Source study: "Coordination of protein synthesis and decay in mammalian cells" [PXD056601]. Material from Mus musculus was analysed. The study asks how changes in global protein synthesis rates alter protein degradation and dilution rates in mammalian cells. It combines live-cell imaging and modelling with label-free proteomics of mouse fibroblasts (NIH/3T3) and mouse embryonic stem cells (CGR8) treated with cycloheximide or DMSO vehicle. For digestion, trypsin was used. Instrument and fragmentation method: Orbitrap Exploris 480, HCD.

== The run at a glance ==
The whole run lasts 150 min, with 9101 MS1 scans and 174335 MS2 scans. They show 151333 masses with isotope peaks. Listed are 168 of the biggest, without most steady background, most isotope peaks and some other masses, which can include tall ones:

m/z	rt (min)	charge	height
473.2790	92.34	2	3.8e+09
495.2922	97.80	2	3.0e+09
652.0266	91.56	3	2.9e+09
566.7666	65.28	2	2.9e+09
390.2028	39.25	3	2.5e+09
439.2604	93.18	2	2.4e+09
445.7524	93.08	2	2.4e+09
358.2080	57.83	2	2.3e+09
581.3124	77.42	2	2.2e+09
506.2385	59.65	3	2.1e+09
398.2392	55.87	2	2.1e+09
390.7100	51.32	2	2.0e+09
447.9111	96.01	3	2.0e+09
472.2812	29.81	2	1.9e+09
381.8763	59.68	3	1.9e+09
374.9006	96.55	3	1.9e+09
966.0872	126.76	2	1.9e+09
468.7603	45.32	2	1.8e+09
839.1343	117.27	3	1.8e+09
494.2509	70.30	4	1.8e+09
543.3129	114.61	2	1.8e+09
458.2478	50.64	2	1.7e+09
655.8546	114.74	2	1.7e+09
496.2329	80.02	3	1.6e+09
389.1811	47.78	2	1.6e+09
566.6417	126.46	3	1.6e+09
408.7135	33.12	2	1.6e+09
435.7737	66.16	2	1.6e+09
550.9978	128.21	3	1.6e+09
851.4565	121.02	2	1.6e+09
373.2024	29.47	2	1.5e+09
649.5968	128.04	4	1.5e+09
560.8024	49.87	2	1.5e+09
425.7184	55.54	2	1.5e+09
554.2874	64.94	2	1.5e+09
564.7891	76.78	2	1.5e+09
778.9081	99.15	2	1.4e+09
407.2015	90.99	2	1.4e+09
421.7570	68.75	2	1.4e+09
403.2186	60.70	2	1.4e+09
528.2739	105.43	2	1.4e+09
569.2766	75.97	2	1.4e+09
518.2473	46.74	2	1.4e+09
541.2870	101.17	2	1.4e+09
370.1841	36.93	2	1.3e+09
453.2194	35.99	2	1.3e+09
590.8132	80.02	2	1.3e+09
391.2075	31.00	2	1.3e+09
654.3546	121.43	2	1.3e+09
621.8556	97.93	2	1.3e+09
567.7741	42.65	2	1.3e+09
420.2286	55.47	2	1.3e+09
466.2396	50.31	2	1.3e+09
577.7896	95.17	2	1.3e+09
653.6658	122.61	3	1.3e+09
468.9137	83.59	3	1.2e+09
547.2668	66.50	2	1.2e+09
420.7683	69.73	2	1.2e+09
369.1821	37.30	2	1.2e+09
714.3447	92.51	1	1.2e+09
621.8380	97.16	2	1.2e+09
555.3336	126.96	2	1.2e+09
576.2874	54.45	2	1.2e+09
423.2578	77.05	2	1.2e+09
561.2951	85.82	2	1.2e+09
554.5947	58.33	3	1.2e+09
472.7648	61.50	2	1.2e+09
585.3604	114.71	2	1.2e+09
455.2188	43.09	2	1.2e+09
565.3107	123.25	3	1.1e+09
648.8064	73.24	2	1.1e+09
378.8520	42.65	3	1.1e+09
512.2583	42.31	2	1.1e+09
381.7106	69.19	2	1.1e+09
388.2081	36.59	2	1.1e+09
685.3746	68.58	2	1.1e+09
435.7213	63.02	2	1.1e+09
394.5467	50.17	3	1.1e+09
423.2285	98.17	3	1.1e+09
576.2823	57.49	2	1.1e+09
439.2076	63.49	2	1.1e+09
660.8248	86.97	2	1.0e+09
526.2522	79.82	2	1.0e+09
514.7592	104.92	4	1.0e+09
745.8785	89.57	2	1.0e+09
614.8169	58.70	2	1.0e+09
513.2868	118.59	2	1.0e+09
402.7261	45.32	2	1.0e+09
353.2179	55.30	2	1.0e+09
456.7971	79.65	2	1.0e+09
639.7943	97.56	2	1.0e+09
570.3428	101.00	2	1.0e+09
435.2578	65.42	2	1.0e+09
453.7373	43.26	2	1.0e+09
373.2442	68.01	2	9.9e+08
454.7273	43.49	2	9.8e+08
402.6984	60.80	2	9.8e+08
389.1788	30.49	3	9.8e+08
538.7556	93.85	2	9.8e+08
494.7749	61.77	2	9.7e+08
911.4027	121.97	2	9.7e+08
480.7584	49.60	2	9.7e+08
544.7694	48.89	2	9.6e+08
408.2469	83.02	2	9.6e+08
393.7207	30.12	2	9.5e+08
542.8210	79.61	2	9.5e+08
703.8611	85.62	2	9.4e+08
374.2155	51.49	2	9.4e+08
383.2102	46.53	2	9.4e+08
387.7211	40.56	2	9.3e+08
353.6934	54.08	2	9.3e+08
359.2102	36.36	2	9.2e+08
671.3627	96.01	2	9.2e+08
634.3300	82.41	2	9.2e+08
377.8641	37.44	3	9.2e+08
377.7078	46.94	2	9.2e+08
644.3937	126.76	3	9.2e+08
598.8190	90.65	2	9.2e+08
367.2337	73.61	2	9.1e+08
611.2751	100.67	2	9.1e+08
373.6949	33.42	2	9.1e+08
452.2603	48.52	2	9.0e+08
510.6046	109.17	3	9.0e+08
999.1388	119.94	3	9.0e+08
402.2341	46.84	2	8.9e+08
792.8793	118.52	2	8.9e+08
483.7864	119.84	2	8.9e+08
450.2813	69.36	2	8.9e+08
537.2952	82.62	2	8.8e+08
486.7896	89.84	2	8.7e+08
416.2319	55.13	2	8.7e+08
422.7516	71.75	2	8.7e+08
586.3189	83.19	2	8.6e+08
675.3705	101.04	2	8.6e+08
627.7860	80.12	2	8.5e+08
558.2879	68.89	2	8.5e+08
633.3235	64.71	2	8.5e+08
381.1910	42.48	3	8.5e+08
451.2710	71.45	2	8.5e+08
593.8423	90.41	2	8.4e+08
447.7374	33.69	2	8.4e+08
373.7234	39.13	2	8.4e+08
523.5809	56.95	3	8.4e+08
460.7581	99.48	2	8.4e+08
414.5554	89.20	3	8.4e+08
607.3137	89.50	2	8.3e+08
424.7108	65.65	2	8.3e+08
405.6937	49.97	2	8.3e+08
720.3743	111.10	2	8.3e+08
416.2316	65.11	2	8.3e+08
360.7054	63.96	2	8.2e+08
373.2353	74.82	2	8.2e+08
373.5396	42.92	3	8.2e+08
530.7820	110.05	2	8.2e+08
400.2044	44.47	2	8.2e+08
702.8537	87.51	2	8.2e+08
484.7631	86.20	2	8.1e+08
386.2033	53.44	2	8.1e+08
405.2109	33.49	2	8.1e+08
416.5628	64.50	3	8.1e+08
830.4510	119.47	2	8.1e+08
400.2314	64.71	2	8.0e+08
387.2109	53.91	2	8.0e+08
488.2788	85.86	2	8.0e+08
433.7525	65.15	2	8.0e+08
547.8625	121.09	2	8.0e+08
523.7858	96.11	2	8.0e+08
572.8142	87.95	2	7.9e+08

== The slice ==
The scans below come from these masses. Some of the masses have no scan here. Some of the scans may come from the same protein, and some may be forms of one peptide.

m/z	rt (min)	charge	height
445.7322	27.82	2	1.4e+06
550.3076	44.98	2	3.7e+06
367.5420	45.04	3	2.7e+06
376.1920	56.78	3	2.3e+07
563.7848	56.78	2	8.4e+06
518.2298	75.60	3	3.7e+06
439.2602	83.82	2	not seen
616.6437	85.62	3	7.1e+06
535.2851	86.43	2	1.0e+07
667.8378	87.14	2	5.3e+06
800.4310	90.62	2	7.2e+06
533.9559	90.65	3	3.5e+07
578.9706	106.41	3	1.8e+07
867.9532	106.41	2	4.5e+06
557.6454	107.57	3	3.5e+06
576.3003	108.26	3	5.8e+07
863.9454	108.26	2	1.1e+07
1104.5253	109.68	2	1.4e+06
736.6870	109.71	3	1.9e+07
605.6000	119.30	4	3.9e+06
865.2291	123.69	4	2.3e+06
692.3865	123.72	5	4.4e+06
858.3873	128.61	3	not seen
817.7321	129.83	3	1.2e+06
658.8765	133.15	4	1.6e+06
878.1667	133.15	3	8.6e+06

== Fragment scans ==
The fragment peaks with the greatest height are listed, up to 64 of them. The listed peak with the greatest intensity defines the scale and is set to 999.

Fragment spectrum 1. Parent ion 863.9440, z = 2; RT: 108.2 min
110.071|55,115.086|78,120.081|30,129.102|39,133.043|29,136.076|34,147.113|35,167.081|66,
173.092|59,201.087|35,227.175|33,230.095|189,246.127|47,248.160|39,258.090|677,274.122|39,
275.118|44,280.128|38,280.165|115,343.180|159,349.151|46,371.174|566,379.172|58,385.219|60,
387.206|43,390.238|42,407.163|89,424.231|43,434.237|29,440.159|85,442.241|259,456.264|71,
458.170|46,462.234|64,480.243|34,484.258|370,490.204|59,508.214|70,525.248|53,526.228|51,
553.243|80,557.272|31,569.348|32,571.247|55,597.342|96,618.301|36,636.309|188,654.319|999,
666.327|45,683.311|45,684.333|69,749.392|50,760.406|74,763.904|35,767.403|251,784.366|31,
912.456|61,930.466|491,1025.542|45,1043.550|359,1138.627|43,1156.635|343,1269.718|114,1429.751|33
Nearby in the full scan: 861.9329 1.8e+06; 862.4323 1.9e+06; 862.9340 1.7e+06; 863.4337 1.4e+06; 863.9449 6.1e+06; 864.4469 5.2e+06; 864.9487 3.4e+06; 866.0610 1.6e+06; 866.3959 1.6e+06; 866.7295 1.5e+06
Explained peaks: y1 +K 147.11 | y2 +T 248.16 | y3 +H 385.22 | y4 +G 442.24 | y5 +D 557.27 | y6 +P 654.32 | y7 +I 767.40 | y8 +Y 930.47 | y9 +I 1043.55 | y10 +L 1156.64 | y11 +I 1269.72 | y12 +C(cam) 1429.75 | y13(2+) +P 763.90 | b2 +EA 201.09 | b4 +PC(cam) 458.17 | b6 +IL 684.33 | y1-H2O 129.10 | y4-H2O 424.23 | y6-H2O 636.31 | y7-H2O 749.39 | y8-H2O 912.46 | y9-H2O 1025.54 | y10-H2O 1138.63 | b3-H2O 280.13 | b4-H2O 440.16 | b5-H2O 553.24 | b6-H2O 666.33 | a2 173.09 | internal IL 227.18 | internal PC(cam)-CO 230.10 | internal C(cam)I-CO 246.13 | internal PC(cam) 258.09 | internal C(cam)I 274.12 | internal PC(cam)I 371.17 | internal C(cam)IL 387.21 | internal LIY 390.24 | internal PC(cam)IL 484.26 | internal PDGHT 508.21 | internal PC(cam)ILI 597.34 | internal PC(cam)ILIY 760.41 | Imm-H 110.07 | Imm-C(cam) 133.04 | Imm-Y 136.08
Best candidate: EAPC(cam)ILIYIPDGHTK
Posterior probability: 0.99

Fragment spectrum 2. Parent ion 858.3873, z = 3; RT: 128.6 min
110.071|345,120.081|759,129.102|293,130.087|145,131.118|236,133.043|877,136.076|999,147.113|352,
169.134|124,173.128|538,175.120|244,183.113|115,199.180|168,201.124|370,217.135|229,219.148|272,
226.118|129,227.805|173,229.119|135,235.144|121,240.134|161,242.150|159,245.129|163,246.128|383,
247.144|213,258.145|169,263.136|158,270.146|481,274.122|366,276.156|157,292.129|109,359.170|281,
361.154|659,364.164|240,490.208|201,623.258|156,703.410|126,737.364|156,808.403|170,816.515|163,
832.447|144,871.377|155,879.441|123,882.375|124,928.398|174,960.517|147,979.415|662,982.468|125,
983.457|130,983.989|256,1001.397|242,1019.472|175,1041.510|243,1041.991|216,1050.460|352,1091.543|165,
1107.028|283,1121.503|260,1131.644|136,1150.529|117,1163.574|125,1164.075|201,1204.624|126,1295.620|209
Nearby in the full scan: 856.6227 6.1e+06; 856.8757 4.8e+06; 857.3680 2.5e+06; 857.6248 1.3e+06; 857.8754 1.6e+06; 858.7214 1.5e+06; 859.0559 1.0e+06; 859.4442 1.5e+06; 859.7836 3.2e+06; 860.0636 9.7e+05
Explained peaks: y1 +K 147.11 | y3 +C(cam)G 364.16 | y5 +C(cam)V 623.26 | y9 979.42 | y9(2+) 490.21 | y15(2+) 871.38 | y16(2+) +N 928.40 | y18(2+) +PF 1050.46 | b2 +SL 201.12 | b3 +C(cam) 361.15 | y1-H2O 129.10 | y1-NH3 130.09 | b2-H2O 183.11 | a2 173.13 | internal PGA 226.12 | internal PFN 359.17 | Imm-F 120.08 | Imm-C(cam) 133.04
Best candidate: SLC(cam)IPFNPLC(cam)ELQPGAMC(cam)VC(cam)GK plus a sodium ion in place of a proton (+21.982 Da), site not determined
Posterior probability: 0.40
Alternatives: another sequence or form, 0.60

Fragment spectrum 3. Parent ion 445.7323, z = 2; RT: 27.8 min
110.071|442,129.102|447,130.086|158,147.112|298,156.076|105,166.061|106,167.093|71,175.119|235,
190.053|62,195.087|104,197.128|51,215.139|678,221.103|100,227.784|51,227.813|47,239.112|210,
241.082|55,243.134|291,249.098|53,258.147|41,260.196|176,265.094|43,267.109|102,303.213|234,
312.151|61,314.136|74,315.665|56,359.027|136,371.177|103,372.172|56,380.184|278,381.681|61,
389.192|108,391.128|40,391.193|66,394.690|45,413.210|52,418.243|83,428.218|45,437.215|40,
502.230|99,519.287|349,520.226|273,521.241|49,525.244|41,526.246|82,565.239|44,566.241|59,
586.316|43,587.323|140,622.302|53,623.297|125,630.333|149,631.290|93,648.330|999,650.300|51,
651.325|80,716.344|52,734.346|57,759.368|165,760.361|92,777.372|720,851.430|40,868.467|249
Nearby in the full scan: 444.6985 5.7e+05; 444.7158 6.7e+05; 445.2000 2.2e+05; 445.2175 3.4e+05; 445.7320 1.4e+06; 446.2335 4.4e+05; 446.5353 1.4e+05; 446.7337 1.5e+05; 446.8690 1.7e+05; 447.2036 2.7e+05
Explained peaks: y1 +K 147.11 | y2 +R 303.21 | y3 +D 418.24 | y4 +T 519.29 | y5 +E 648.33 | y6 +E 777.37 | y6(2+) 389.19 | b2 +LE 243.13 | b3 +E 372.17 | y1-H2O 129.10 | y1-NH3 130.09 | y5-H2O(2+) 315.67 | y6-H2O 759.37 | y6-H2O(2+) 380.18 | a2 215.14 | p-NH3(2+) 437.22
Best candidate: LEETDRK
Posterior probability: 0.99

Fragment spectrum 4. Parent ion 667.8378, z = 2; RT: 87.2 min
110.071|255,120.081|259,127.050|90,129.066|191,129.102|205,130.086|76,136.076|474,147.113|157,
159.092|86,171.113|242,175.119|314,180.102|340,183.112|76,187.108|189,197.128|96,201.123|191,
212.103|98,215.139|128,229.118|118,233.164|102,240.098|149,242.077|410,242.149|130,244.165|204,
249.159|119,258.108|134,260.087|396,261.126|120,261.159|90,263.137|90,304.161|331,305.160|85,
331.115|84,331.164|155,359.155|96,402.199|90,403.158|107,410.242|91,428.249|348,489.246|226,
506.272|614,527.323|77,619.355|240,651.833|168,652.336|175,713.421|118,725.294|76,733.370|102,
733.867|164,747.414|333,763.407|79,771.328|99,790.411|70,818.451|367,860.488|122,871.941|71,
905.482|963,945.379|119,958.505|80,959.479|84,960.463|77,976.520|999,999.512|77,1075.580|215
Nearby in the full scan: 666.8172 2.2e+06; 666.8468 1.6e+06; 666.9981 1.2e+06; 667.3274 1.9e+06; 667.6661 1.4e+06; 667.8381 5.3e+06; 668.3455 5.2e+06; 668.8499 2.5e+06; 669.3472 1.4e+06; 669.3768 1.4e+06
Explained peaks: y1 +R 175.12 | y4 +PSF 506.27 | y5 +L 619.36 | y6 +Q 747.41 | y7 +A 818.45 | y8 +S 905.48 | y9 +A 976.52 | y10 +V 1075.58 | b3 +GSD 260.09 | b4 +V 359.16 | y2-NH3 305.16 | y4-NH3 489.25 | y9-H2O 958.51 | b2-H2O 127.05 | b3-H2O 242.08 | internal VA 171.11 | internal QL 242.15 | internal AQLP 410.24 | Imm-F 120.08
Best candidate: GSDVASAQLPSFR
Posterior probability: 0.99

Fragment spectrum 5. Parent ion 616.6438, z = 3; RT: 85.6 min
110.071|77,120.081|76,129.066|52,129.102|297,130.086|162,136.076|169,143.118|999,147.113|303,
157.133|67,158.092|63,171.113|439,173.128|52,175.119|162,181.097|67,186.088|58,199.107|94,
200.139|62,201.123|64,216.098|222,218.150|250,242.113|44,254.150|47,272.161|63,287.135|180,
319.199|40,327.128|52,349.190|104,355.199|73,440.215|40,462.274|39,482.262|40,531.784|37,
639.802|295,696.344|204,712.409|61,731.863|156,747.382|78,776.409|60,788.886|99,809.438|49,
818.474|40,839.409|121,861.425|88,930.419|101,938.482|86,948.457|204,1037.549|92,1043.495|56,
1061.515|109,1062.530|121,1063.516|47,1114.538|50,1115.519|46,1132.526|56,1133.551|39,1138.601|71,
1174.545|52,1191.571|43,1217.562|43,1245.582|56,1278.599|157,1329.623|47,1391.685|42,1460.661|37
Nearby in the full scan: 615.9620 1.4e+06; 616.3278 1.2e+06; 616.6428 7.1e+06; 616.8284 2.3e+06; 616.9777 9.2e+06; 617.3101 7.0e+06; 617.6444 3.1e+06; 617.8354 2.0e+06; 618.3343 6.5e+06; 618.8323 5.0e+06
Explained peaks: y1 +K 147.11 | y2 +A 218.15 | y3 +M 349.19 | y4 +L 462.27 | y9 1062.53 | y10 +E 1191.57 | y11 +S 1278.60 | y11(2+) 639.80 | y12 +L 1391.69 | y12(2+) 696.34 | y13(2+) +A 731.86 | y14(2+) +N 788.89 | y15(2+) +T 839.41 | b2 +GI 171.11 | b3 +T 272.16 | y1-H2O 129.10 | y1-NH3 130.09 | y2-H2O 200.14 | y2-NH3 201.12 | y10-NH3 1174.55 | b3-H2O 254.15 | b5-NH3 440.22 | a2 143.12 | internal NA-CO 158.09 | internal NA 186.09 | internal TN 216.10 | internal TNA 287.14
Best candidate: GITNALSEEDREALMAK
Posterior probability: 0.99

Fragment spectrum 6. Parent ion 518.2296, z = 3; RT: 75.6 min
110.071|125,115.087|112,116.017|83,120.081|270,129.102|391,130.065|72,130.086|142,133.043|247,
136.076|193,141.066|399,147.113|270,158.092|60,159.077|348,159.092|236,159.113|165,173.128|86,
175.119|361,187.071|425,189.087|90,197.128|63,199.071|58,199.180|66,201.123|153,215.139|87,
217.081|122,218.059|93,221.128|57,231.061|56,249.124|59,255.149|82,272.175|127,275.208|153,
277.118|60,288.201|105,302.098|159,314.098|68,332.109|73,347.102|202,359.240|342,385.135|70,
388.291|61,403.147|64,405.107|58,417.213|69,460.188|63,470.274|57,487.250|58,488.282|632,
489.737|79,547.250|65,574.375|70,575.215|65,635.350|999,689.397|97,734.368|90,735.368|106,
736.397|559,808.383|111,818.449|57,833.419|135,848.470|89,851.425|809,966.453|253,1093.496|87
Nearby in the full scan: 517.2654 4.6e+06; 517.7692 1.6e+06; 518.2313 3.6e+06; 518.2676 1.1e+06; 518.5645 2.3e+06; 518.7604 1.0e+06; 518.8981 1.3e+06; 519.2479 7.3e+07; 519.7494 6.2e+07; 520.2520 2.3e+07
Explained peaks: y1 +K 147.11 | y2 +K 275.21 | y3 +I 388.29 | y4 +W 574.38 | y5 +D 689.40 | y7(2+) +C(cam)E 489.74 | y8 +D 1093.50 | y8(2+) 547.25 | b2 +C(cam)G 218.06 | b3 +E 347.10 | b4 +I 460.19 | b5 +D 575.22 | y1-H2O 129.10 | y1-NH3 130.09 | a1 133.04 | Imm-W 159.09
Best candidate: C(cam)GEIDC(cam)EDWIKK
Posterior probability: 0.99

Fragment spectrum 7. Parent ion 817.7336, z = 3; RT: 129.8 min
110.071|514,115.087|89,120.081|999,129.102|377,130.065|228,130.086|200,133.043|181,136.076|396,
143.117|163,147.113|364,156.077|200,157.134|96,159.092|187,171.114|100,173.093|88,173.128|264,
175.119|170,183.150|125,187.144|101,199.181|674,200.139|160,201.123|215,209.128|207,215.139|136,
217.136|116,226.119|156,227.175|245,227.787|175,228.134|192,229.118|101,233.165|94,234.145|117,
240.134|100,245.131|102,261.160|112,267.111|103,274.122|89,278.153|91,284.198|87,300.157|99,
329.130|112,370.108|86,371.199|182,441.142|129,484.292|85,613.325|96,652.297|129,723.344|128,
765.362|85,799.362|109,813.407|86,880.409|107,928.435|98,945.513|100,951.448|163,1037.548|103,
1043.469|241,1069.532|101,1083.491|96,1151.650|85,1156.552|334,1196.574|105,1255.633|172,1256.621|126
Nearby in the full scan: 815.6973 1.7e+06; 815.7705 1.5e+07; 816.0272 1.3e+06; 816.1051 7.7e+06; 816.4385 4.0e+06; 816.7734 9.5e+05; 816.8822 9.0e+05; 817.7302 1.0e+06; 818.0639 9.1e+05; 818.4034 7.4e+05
Explained peaks: y1 +K 147.11 | y2 +S 234.15 | y3 +H 371.20 | y4 +I 484.29 | y5 +E 613.33 | y7 +AE 813.41 | y8 +D 928.44 | y9 +D 1043.47 | y10 +L 1156.55 | y11 +V 1255.63 | b2 +II 227.18 | b3 +G 284.20 | b9 1083.49 | b10 +L 1196.57 | y1-H2O 129.10 | y1-NH3 130.09 | y15-NH3(2+) 880.41 | a2 199.18 | internal IG-CO 143.12 | internal IG 171.11 | internal NL-CO 200.14 | internal LD-CO 201.12 | internal NL 228.13 | internal LD 229.12 | Imm-H 110.07 | Imm-F 120.08 | Imm-Y 136.08
Best candidate: IIGFDEYMNLVLDDAEEIHSK
Posterior probability: 0.99

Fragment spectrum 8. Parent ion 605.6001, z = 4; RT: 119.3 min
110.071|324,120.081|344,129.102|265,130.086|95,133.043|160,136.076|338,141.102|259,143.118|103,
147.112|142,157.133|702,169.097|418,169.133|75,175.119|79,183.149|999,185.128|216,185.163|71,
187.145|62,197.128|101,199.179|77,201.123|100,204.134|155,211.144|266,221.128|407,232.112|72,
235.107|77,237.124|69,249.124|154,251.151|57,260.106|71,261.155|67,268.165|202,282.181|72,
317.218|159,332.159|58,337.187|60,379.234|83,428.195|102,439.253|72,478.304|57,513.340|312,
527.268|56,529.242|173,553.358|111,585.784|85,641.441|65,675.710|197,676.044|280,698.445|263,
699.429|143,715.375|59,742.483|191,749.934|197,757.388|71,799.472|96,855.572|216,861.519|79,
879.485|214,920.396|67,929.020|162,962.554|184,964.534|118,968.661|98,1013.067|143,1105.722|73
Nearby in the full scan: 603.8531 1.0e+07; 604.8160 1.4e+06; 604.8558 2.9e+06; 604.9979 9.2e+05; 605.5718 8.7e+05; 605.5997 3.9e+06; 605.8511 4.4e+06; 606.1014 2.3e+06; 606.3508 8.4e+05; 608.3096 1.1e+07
Explained peaks: y1 +K 147.11 | y2 +G 204.13 | y3 +L 317.22 | y5 +PV 513.34 | y6 +K 641.44 | y7 +T 742.48 | y8 +I 855.57 | y9 +L 968.66 | y10 +H 1105.72 | y10(2+) 553.36 | y13(2+) +TYE 749.93 | y14(2+) +V 799.47 | y15(2+) +C(cam) 879.49 | y16(2+) +V 929.02 | y17(2+) +A 964.53 | y18(2+) +P 1013.07 | y18(3+) 675.71 | b2 +AL 185.13 | b3 +P 282.18 | y1-H2O 129.10 | y1-NH3 130.09 | a2 157.13 | internal PA-CO 141.10 | internal PA 169.10 | internal PV-CO 169.13 | internal LP-CO 183.15 | internal PV 197.13 | internal VT 201.12 | internal LP 211.14 | internal VC(cam)-CO 232.11 | internal HL 251.15 | internal VC(cam) 260.11 | internal PAV 268.17 | internal PIPA 379.23 | internal PAVC(cam) 428.20 | internal PIPAV 478.30 | internal PAVC(cam)V 527.27 | Imm-H 110.07 | Imm-C(cam) 133.04 | Imm-Y 136.08 | y18(3+)+i 676.04
Best candidate: ALPIPAVC(cam)VTYEHLITKPVLGK
Posterior probability: 0.99

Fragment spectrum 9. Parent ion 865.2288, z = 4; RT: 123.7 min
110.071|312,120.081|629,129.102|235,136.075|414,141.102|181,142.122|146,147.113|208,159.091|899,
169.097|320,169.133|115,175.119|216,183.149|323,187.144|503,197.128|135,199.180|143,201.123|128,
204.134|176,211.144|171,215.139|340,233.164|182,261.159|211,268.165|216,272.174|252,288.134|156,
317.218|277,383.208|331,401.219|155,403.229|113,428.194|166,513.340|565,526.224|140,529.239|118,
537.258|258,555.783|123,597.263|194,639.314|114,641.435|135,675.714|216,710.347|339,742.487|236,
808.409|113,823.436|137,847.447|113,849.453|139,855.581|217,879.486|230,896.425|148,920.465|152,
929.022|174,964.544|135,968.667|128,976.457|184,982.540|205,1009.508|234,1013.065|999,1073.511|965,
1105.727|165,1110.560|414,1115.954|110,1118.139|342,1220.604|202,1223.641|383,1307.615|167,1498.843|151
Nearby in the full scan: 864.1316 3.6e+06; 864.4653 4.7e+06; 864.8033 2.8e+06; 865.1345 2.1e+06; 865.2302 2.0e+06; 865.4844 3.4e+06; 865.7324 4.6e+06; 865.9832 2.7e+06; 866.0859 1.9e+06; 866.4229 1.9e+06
Against scan 8, this peptide measures about 1038.51 Da heavier. Shared peaks include that scan's y8, y9, y10, y15(2+), y16(2+), y17(2+), y18(2+) and y18(3+). Shifted by that mass: scan 8's b2 to 1223.64 (b11 here).
Explained peaks: y1 +K 147.11 | y2 +G 204.13 | y3 +L 317.22 | y5 +PV 513.34 | y6 +K 641.44 | y7 +T 742.49 | y8 +I 855.58 | y9 +L 968.67 | y10 +H 1105.73 | y13 +TYE 1498.84 | y15(2+) +C(cam)V 879.49 | y16(2+) +V 929.02 | y17(2+) +A 964.54 | y18(2+) +P 1013.07 | y18(3+) 675.71 | y20(2+) +PI 1118.14 | b2 +IT 215.14 | b3 +W 401.22 | b10 1110.56 | b10(2+) 555.78 | b11 +L 1223.64 | b26(3+) 982.54 | y1-H2O 129.10 | b2-H2O 197.13 | b3-H2O 383.21 | a2 187.14 | internal PA-CO 141.10 | internal PA 169.10 | internal LP-CO 183.15 | internal VT 201.12 | internal LP 211.14 | internal PAV 268.17 | internal TW 288.13 | internal PAVC(cam) 428.19 | Imm-H 110.07 | Imm-Y 136.08 | Imm-W 159.09
Best candidate: ITWLAESTHALPIPAVC(cam)VTYEHLITKPVLGK
Posterior probability: 0.99

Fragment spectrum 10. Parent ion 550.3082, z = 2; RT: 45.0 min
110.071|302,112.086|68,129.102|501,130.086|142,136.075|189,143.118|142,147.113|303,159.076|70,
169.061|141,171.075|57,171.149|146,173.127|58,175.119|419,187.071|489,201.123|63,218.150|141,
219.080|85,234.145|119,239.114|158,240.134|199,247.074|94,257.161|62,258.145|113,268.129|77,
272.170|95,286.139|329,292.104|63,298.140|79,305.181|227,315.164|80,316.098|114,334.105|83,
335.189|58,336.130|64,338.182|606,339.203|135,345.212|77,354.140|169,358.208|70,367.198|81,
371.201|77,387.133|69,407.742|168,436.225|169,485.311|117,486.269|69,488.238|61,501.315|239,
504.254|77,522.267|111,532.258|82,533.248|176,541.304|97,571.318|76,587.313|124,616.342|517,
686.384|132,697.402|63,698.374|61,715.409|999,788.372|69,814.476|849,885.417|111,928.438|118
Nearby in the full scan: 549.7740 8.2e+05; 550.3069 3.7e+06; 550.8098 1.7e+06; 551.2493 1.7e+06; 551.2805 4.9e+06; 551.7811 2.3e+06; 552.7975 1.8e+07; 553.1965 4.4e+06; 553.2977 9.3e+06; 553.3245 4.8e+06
Explained peaks: y1 +K 147.11 | y3 +PT 345.21 | y4 +R 501.32 | y5 +D 616.34 | y6 +V 715.41 | y6(2+) 358.21 | y7 +V 814.48 | y7(2+) 407.74 | b2 +EG 187.07 | b3 +V 286.14 | y1-H2O 129.10 | y1-NH3 130.09 | y6-H2O 697.40 | b2-H2O 169.06 | b3-H2O 268.13 | b4-H2O 367.20 | a2 159.08 | a3 258.15 | p-H2O(2+) 541.30 | internal VDR 371.20 | Imm-R-NH3 112.09
Best candidate: EGVVVDRPTK
Posterior probability: 0.99

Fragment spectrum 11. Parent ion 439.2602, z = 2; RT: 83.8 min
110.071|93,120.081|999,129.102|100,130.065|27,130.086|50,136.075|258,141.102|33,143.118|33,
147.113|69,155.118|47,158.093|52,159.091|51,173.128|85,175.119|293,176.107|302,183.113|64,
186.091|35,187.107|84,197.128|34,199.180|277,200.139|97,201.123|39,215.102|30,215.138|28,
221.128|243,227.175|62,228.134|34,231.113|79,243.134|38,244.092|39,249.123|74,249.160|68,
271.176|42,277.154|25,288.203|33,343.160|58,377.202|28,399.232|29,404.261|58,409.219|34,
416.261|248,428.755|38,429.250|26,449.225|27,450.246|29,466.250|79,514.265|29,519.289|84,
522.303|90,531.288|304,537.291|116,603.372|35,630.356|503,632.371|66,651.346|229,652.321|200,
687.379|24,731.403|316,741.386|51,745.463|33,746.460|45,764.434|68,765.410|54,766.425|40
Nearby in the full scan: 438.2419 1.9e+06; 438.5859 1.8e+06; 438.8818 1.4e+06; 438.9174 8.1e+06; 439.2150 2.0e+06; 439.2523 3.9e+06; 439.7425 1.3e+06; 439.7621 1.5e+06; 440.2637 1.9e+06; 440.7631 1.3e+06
Explained peaks: y1 +R 175.12 | y3 +YA 409.22 | y4 +L 522.30 | y5 +E 651.35 | y6 +L 764.43 | b2 +IL 227.18 | b5 +ELY 632.37 | y1-NH3 158.09 | a2 199.18 | Imm-Y 136.08
Best candidate: ILELYAR
Posterior probability: 0.70
Alternatives: LLELYAR, 0.30

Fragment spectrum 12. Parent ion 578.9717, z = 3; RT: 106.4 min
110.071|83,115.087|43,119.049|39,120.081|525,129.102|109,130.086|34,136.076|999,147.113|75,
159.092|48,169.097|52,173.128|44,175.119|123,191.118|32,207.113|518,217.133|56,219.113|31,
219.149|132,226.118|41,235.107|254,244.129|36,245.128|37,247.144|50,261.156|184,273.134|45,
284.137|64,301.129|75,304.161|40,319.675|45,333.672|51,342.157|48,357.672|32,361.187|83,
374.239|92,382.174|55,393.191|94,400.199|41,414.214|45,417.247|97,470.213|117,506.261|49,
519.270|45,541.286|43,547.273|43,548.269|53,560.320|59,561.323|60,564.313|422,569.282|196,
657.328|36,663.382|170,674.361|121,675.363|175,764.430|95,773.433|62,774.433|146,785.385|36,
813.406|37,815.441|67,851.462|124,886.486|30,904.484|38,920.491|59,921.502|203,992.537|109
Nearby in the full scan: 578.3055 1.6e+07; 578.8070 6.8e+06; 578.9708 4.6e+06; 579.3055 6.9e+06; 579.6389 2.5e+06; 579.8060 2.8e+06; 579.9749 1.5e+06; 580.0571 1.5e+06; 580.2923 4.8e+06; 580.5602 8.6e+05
Explained peaks: y1 +R 175.12 | y2 +E 304.16 | y3 +I 417.25 | y4 +F 564.31 | y5 +V 663.38 | y6 +T 764.43 | y7 +S 851.46 | b3 +GFH 342.16 | b4 +Q 470.21 | b5 +V 569.28 | b6(2+) +P 333.67 | b7 +F 813.41 | y8-H2O 904.48 | a5 541.29 | Imm-H 110.07 | Imm-F 120.08
Best candidate: GFHQVPFASTVFIER
Posterior probability: 0.99
Another precursor seems to contribute: YAFVNWINK (2+), giving y1 147.11 | b2 235.11 | y2 261.16 | y3 374.24 | b3 382.17 | y4 560.32 | y5 674.36 | y6 773.43

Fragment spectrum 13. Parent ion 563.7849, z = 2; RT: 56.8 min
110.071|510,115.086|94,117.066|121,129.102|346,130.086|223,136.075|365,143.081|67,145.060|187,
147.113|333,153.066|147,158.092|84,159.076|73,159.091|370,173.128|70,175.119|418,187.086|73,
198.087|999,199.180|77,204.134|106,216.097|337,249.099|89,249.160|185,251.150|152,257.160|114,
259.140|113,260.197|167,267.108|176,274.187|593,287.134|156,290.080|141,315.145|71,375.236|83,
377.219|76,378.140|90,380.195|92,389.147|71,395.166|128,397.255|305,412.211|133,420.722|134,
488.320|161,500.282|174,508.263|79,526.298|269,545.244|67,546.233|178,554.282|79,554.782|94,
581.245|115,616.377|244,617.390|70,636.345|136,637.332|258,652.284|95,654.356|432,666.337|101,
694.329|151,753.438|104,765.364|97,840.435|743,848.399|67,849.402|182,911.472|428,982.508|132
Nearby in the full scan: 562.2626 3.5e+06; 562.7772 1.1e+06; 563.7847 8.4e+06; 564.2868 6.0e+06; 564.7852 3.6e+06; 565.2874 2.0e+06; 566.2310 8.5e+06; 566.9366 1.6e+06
Explained peaks: y1 +K 147.11 | y2 +L 260.20 | y3 +H 397.26 | y4 +E 526.30 | y5 +Q 654.36 | y6 +W 840.44 | y6(2+) 420.72 | y7 +A 911.47 | y8 +A 982.51 | b2 +GS 145.06 | b3 +A 216.10 | b4 +A 287.13 | y1-H2O 129.10 | y1-NH3 130.09 | y5-H2O 636.35 | y5-NH3 637.33 | y6-NH3(2+) 412.21 | b3-H2O 198.09 | a2 117.07 | a4 259.14 | p-H2O(2+) 554.78 | internal AA-CO 115.09 | internal AA 143.08 | internal SA 159.08 | internal EH-H2O 249.10 | internal HL 251.15 | internal EH 267.11 | internal WQ 315.15 | internal EHL 380.20 | internal QEH 395.17 | internal WQEH 581.25 | Imm-H 110.07 | Imm-W 159.09
Best candidate: GSAAWQEHLK
Posterior probability: 0.99

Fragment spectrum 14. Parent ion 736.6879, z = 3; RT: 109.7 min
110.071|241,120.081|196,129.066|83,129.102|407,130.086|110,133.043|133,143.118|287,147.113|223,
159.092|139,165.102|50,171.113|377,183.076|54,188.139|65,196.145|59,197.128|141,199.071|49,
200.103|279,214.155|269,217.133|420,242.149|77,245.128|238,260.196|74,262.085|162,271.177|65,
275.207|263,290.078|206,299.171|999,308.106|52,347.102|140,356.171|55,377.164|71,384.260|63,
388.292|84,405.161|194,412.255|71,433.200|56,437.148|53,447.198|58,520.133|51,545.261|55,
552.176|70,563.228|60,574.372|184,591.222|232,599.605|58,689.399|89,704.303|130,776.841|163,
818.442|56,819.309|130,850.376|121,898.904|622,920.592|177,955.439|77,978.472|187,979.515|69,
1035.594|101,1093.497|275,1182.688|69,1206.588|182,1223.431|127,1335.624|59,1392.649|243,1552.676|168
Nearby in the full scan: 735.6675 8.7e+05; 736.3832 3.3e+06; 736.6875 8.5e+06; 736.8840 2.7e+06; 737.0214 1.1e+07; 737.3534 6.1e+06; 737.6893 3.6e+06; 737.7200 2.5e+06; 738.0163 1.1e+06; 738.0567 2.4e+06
Against scan 6, this peptide measures about 655.37 Da heavier. The peaks in common include scan 6's y1, y2, y3, y4, y5 and y8.
Explained peaks: y1 +K 147.11 | y2 +K 275.21 | y3 +I 388.29 | y4 +W 574.37 | y5 +D 689.40 | y6 +E 818.44 | y7 +C(cam) 978.47 | y8 +D 1093.50 | y9 +I 1206.59 | y10 +E 1335.62 | y11 +G 1392.65 | y12 +C(cam) 1552.68 | y12(2+) 776.84 | y13(2+) +F 850.38 | y14(2+) +P 898.90 | y15(2+) +I 955.44 | b2 +VA 171.11 | b3 +Q 299.17 | b4 +I 412.26 | y1-H2O 129.10 | y1-NH3 130.09 | a2 143.12 | a3 271.18 | a4 384.26 | internal AQ 200.10 | internal QI-CO 214.16 | internal PF-CO 217.13 | internal QI 242.15 | internal PF 245.13 | internal FC(cam) 308.11 | internal C(cam)GE 347.10 | internal PFC(cam) 405.16 | internal DC(cam)ED 520.13 | internal PFC(cam)GE 591.22 | internal PFC(cam)GEI 704.30 | Imm-F 120.08 | Imm-C(cam) 133.04 | Imm-W 159.09
Best candidate: VAQIPFC(cam)GEIDC(cam)EDWIKK
Posterior probability: 0.99
Another precursor seems to contribute: C(cam)EFDPLHTVLLK (2+), giving y2 260.20 | b2 290.08 | b3 437.15 | b4 552.18 | y8 920.59 | y10 1182.69

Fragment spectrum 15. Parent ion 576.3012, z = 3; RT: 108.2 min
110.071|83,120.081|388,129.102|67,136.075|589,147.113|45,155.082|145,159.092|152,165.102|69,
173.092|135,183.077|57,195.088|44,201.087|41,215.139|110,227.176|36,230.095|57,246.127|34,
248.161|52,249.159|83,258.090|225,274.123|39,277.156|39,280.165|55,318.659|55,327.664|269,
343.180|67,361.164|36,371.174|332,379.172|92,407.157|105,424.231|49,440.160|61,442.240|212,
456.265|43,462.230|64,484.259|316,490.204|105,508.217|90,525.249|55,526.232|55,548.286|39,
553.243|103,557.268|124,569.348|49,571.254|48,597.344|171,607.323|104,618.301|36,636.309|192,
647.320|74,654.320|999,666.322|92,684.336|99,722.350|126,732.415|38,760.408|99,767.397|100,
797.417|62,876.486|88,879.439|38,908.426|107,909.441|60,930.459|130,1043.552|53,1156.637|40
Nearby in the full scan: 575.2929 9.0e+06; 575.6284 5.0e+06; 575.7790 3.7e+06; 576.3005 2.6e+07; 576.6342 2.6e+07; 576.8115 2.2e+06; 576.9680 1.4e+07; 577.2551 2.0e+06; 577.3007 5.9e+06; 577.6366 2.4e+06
Same neutral mass as scan 1, at another charge and at about the same time. Shared peaks include that scan's y2, y4, y5, y6, y7, y8, y9 and y10.
Explained peaks: y1 +K 147.11 | y2 +T 248.16 | y4 +GH 442.24 | y5 +D 557.27 | y6 +P 654.32 | y6(2+) 327.66 | y7 +I 767.40 | y8 +Y 930.46 | y9 +I 1043.55 | y10 +L 1156.64 | b2 +EA 201.09 | b5 +PC(cam)I 571.25 | b6 +L 684.34 | b7 +I 797.42 | y1-H2O 129.10 | y4-H2O 424.23 | y6-H2O 636.31 | y6-H2O(2+) 318.66 | b2-H2O 183.08 | b4-H2O 440.16 | b5-H2O 553.24 | b6-H2O 666.32 | a2 173.09 | internal GH 195.09 | internal IL 227.18 | internal PC(cam)-CO 230.10 | internal C(cam)I-CO 246.13 | internal IY-CO 249.16 | internal PC(cam) 258.09 | internal C(cam)I 274.12 | internal IY 277.16 | internal PC(cam)I 371.17 | internal PC(cam)IL 484.26 | internal PDGHT 508.22 | internal PC(cam)ILI 597.34 | internal PC(cam)ILIY 760.41 | Imm-H 110.07 | Imm-Y 136.08
Best candidate: EAPC(cam)ILIYIPDGHTK
Posterior probability: 0.99

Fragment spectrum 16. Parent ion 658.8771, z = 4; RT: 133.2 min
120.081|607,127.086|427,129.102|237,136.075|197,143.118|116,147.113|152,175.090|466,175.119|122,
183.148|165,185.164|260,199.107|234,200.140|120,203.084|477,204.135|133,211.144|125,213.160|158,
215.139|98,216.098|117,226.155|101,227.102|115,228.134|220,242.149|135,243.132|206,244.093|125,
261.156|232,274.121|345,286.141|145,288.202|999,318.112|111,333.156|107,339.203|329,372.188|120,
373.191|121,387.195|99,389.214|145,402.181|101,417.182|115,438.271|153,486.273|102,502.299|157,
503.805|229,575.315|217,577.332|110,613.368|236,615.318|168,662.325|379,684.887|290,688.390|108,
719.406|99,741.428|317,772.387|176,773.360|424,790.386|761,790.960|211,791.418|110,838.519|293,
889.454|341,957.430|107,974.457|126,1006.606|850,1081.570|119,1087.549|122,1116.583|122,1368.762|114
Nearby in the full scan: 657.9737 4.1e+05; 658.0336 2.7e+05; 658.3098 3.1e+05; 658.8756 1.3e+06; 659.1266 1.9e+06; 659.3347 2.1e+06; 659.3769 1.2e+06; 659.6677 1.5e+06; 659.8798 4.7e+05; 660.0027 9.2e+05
Explained peaks: y1 +R 175.12 | y2 +I 288.20 | y5 +PLD 613.37 | y7 +PK 838.52 | y9 +PA 1006.61 | y9(2+) 503.81 | y10(2+) +F 577.33 | y12 +TN 1368.76 | y12(2+) 684.89 | y13(2+) +I 741.43 | y14(2+) +V 790.96 | b2 +AM 203.08 | b3 +A 274.12 | b4 +V 373.19 | b5 +L 486.27 | b6 +E 615.32 | a2 175.09 | internal PL-CO 183.15 | internal VL-CO 185.16 | internal EP-CO 199.11 | internal QV-CO 200.14 | internal PL 211.14 | internal VL 213.16 | internal IT 215.14 | internal TN 216.10 | internal PK 226.16 | internal EP 227.10 | internal QV 228.13 | internal LQ 242.15 | internal LE 243.13 | internal PLQ 339.20 | internal PLQV 438.27 | Imm-F 120.08
Best candidate: AMAVLEPLQVVITNFPAPKPLDIR
Posterior probability: 0.99

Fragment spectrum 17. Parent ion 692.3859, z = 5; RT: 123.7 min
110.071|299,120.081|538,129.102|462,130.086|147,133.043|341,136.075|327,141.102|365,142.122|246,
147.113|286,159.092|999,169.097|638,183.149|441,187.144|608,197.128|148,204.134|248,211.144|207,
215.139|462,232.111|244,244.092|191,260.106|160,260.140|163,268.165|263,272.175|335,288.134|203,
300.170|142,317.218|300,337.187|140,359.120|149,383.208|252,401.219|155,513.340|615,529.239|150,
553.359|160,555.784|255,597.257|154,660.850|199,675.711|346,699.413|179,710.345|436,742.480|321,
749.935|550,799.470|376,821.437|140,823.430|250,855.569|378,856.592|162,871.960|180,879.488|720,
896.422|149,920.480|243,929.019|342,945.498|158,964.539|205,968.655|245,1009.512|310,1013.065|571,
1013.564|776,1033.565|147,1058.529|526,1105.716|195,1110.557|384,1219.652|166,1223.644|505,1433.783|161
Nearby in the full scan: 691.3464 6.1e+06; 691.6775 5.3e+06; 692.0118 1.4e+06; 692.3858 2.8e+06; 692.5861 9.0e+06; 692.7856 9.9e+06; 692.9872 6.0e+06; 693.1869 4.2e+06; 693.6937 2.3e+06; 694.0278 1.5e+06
Same neutral mass as scan 9, in a different charge state and at about the same time. Shared peaks include that scan's y8, y9, y10, y15(2+), y16(2+), y17(2+), y18(2+) and y18(3+).
Explained peaks: y1 +K 147.11 | y2 +G 204.13 | y3 +L 317.22 | y5 +PV 513.34 | y7 +TK 742.48 | y8 +I 855.57 | y9 +L 968.66 | y10 +H 1105.72 | y10(2+) 553.36 | y12(2+) +YE 699.41 | y13(2+) +T 749.94 | y14(2+) +V 799.47 | y15(2+) +C(cam) 879.49 | y16(2+) +V 929.02 | y17(2+) +A 964.54 | y18(2+) +P 1013.07 | y18(3+) 675.71 | b2 +IT 215.14 | b3 +W 401.22 | b10 1110.56 | b10(2+) 555.78 | b11 +L 1223.64 | b12(2+) +P 660.85 | b13 +I 1433.78 | y1-H2O 129.10 | y1-NH3 130.09 | b2-H2O 197.13 | b3-H2O 383.21 | a2 187.14 | internal PA-CO 141.10 | internal PA 169.10 | internal LP-CO 183.15 | internal LP 211.14 | internal VC(cam)-CO 232.11 | internal VC(cam) 260.11 | internal TW-CO 260.14 | internal PAV 268.17 | internal WL-CO 272.18 | internal TW 288.13 | internal WL 300.17 | Imm-H 110.07 | Imm-C(cam) 133.04 | Imm-Y 136.08 | Imm-W 159.09 | y18(2+)+i 1013.56
Best candidate: ITWLAESTHALPIPAVC(cam)VTYEHLITKPVLGK
Posterior probability: 0.99

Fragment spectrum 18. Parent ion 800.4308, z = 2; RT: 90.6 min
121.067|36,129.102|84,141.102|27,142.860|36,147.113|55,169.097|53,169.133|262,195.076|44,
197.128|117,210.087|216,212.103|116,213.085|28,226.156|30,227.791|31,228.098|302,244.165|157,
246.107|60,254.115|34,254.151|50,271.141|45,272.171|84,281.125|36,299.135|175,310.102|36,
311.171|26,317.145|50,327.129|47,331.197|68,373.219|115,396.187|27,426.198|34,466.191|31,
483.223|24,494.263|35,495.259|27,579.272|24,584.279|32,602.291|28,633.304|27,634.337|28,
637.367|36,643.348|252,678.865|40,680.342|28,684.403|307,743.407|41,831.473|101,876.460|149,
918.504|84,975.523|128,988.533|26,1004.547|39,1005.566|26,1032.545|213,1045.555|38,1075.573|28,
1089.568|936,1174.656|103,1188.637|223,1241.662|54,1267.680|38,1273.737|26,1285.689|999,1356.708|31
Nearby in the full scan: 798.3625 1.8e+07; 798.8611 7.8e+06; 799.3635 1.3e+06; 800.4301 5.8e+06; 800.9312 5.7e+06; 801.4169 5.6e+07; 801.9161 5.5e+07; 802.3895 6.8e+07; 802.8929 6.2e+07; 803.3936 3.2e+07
Explained peaks: y1 +K 147.11 | y2 +P 244.17 | y3 +S 331.20 | y4 +Y 494.26 | y5 +W 680.34 | y7 +PV 876.46 | y8 +K 1004.55 | y10 +GL 1174.66 | y11 +V 1273.74 | y11(2+) 637.37 | y13(2+) +PD 743.41 | b2 +NP 212.10 | b3 +D 327.13 | b4 +V 426.20 | b5 +G 483.22 | b12 1356.71 | y1-H2O 129.10 | y2-H2O 226.16 | b2-NH3 195.08 | b3-NH3 310.10 | b5-NH3 466.19 | b6-NH3 579.27 | b10-NH3 1089.57 | a3 299.14 | internal PVWYS 633.30
Best candidate: NPDVGLKPVWYSPK
Posterior probability: 0.99

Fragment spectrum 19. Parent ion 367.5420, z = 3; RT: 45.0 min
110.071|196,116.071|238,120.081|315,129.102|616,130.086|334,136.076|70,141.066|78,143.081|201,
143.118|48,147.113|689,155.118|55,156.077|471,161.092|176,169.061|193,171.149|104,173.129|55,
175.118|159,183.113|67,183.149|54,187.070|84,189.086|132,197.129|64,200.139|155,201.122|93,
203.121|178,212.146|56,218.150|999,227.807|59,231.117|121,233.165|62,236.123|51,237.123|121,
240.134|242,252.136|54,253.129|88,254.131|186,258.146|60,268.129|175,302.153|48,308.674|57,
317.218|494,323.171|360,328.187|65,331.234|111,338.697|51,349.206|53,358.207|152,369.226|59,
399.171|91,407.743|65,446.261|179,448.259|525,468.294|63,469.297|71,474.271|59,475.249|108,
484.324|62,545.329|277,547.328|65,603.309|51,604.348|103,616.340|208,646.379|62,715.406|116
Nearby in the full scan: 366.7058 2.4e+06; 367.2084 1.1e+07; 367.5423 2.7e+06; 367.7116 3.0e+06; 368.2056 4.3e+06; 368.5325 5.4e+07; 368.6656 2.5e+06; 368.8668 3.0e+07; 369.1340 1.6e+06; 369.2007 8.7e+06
Explained peaks: y1 +K 147.11 | y5 616.34 | y5(2+) 308.67 | y6 +V 715.41 | y6(2+) 358.21 | y7(2+) +V 407.74 | b2 +EG 187.07 | y1-H2O 129.10 | y1-NH3 130.09 | y2-NH3(2+) 116.07 | y3-NH3 328.19 | y6-H2O(2+) 349.21 | b2-H2O 169.06 | b3-H2O 268.13 | a3 258.15
Best candidate: EGVVVDRPTK at M+1
Posterior probability: 0.99

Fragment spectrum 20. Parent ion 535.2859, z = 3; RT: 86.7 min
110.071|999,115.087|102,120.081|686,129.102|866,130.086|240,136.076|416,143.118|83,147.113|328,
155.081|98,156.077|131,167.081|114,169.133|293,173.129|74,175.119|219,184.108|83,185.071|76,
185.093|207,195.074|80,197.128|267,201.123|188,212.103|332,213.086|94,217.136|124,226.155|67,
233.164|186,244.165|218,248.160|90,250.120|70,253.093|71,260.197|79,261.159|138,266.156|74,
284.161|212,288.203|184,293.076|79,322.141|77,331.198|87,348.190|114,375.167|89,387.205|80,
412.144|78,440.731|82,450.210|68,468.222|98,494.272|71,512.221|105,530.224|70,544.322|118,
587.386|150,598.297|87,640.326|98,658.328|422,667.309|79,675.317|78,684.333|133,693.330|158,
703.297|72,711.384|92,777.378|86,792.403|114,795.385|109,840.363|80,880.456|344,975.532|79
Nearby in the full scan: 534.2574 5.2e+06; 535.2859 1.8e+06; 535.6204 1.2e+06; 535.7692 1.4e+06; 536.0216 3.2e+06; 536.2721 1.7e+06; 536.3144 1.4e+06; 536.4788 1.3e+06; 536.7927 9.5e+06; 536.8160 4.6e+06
Explained peaks: y1 +K 147.11 | y2 +P 244.17 | y3 +S 331.20 | y5 +W(kyn)Y 684.33 | y7 +PV 880.46 | y7(2+) 440.73 | b2 +NP 212.10 | y1-H2O 129.10 | y1-NH3 130.09 | y2-H2O 226.16 | y5-NH3 667.31 | b2-NH3 195.07 | a2 184.11 | internal PVW(kyn) 387.21 | Imm-Y 136.08
Best candidate: NPDVGLKPVW(kyn)YSPK
Posterior probability: 0.40
Alternatives: another sequence or form, 0.60

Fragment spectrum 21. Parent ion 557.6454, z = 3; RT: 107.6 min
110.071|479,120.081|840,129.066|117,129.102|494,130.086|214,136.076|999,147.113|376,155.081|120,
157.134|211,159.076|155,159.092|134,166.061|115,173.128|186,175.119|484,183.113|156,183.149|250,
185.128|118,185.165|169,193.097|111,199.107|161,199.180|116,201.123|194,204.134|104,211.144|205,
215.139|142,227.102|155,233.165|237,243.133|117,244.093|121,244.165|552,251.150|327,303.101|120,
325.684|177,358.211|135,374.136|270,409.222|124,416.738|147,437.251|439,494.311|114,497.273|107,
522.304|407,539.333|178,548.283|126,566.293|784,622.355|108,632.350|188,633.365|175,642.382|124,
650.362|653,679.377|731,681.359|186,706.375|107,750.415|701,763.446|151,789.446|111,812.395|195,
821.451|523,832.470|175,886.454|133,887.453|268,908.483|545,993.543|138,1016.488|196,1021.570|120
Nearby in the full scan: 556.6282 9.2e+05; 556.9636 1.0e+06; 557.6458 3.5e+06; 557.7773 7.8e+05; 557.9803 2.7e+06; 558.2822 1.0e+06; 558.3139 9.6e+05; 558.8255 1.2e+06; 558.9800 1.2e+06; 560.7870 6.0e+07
Explained peaks: y1 +R 175.12 | y3 +YV 437.25 | y4 +E 566.29 | y5 +L 679.38 | y6 +A 750.42 | y7 +A 821.45 | y8 +S 908.48 | y9 +L 1021.57 | b2 +IH 251.15 | b4 +TG 409.22 | b5 +L 522.30 | b6 +Q 650.36 | b6(2+) 325.68 | b7 +L 763.45 | y4-H2O 548.28 | b6-H2O 632.35 | b8-H2O 832.47 | b8-H2O(2+) 416.74 | a5 494.31 | internal AL-CO 157.13 | internal TG 159.08 | internal LS-CO 173.13 | internal LS-H2O 183.11 | internal AL 185.13 | internal LS 201.12 | internal LE-CO 215.14 | internal LE 243.13 | Imm-H 110.07 | Imm-Y 136.08
Best candidate: IHTGLQLSAALEYVR
Posterior probability: 0.99

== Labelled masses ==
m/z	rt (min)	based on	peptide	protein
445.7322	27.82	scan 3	LEETDRK	Qars1
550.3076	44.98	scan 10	EGVVVDRPTK	Spout1
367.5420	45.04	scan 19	EGVVVDRPTK at M+1	Spout1
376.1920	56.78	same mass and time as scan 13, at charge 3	GSAAWQEHLK	Eprs1
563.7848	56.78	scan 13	GSAAWQEHLK	Eprs1
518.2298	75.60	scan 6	C(cam)GEIDC(cam)EDWIKK	Eprs1
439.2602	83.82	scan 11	ILELYAR (I or L uncertain)	Eprs1 (or a close relative)
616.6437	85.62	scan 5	GITNALSEEDREALMAK	Eprs1
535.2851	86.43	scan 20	NPDVGLKPVW(kyn)YSPK (only a guess)	Eprs1, if the peptide is right
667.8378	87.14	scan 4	GSDVASAQLPSFR	Spout1
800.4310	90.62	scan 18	NPDVGLKPVWYSPK	Eprs1
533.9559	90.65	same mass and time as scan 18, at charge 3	NPDVGLKPVWYSPK	Eprs1
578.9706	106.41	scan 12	GFHQVPFASTVFIER	Qars1
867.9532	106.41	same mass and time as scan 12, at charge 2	GFHQVPFASTVFIER	Qars1
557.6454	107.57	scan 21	IHTGLQLSAALEYVR	Qars1
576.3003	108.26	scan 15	EAPC(cam)ILIYIPDGHTK	Eprs1
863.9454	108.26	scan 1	EAPC(cam)ILIYIPDGHTK	Eprs1
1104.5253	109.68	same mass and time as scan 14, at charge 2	VAQIPFC(cam)GEIDC(cam)EDWIKK	Eprs1
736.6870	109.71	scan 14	VAQIPFC(cam)GEIDC(cam)EDWIKK	Eprs1
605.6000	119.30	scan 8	ALPIPAVC(cam)VTYEHLITKPVLGK	a variant or close relative of Eprs1
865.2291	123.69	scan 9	ITWLAESTHALPIPAVC(cam)VTYEHLITKPVLGK	a variant or close relative of Eprs1
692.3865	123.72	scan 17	ITWLAESTHALPIPAVC(cam)VTYEHLITKPVLGK	a variant or close relative of Eprs1
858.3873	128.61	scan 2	SLC(cam)IPFNPLC(cam)ELQPGAMC(cam)VC(cam)GK plus a sodium ion in place of a proton (+21.982 Da), site not determined (only a guess)	Eprs1, if the peptide is right
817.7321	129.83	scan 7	IIGFDEYMNLVLDDAEEIHSK	Snrpe
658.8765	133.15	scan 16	AMAVLEPLQVVITNFPAPKPLDIR	Qars1
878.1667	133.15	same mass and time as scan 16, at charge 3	AMAVLEPLQVVITNFPAPKPLDIR	Qars1

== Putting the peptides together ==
- Scans 1, 5, 6, 8, 9, 11, 13, 14, 15, 17 and 18: 9 peptides of Bifunctional glutamate/proline--tRNA ligase (Eprs1, Q8CGC7) or of its close relatives. Scans 2 and 20 may belong here too.
- Scans 3, 12, 16 and 21: 4 peptides of Glutamine--tRNA ligase (Qars1, Q8BML9). These scans cover residues 81-95, 196-202, 568-591 and 602-616 of its 775 residues.
- Scans 4, 10 and 19: 2 peptides of 28S rRNA (uridine-N(3))-methyltransferase (Spout1, Q3UHX9). These scans cover residues 192-201 and 294-306 of its 385 residues.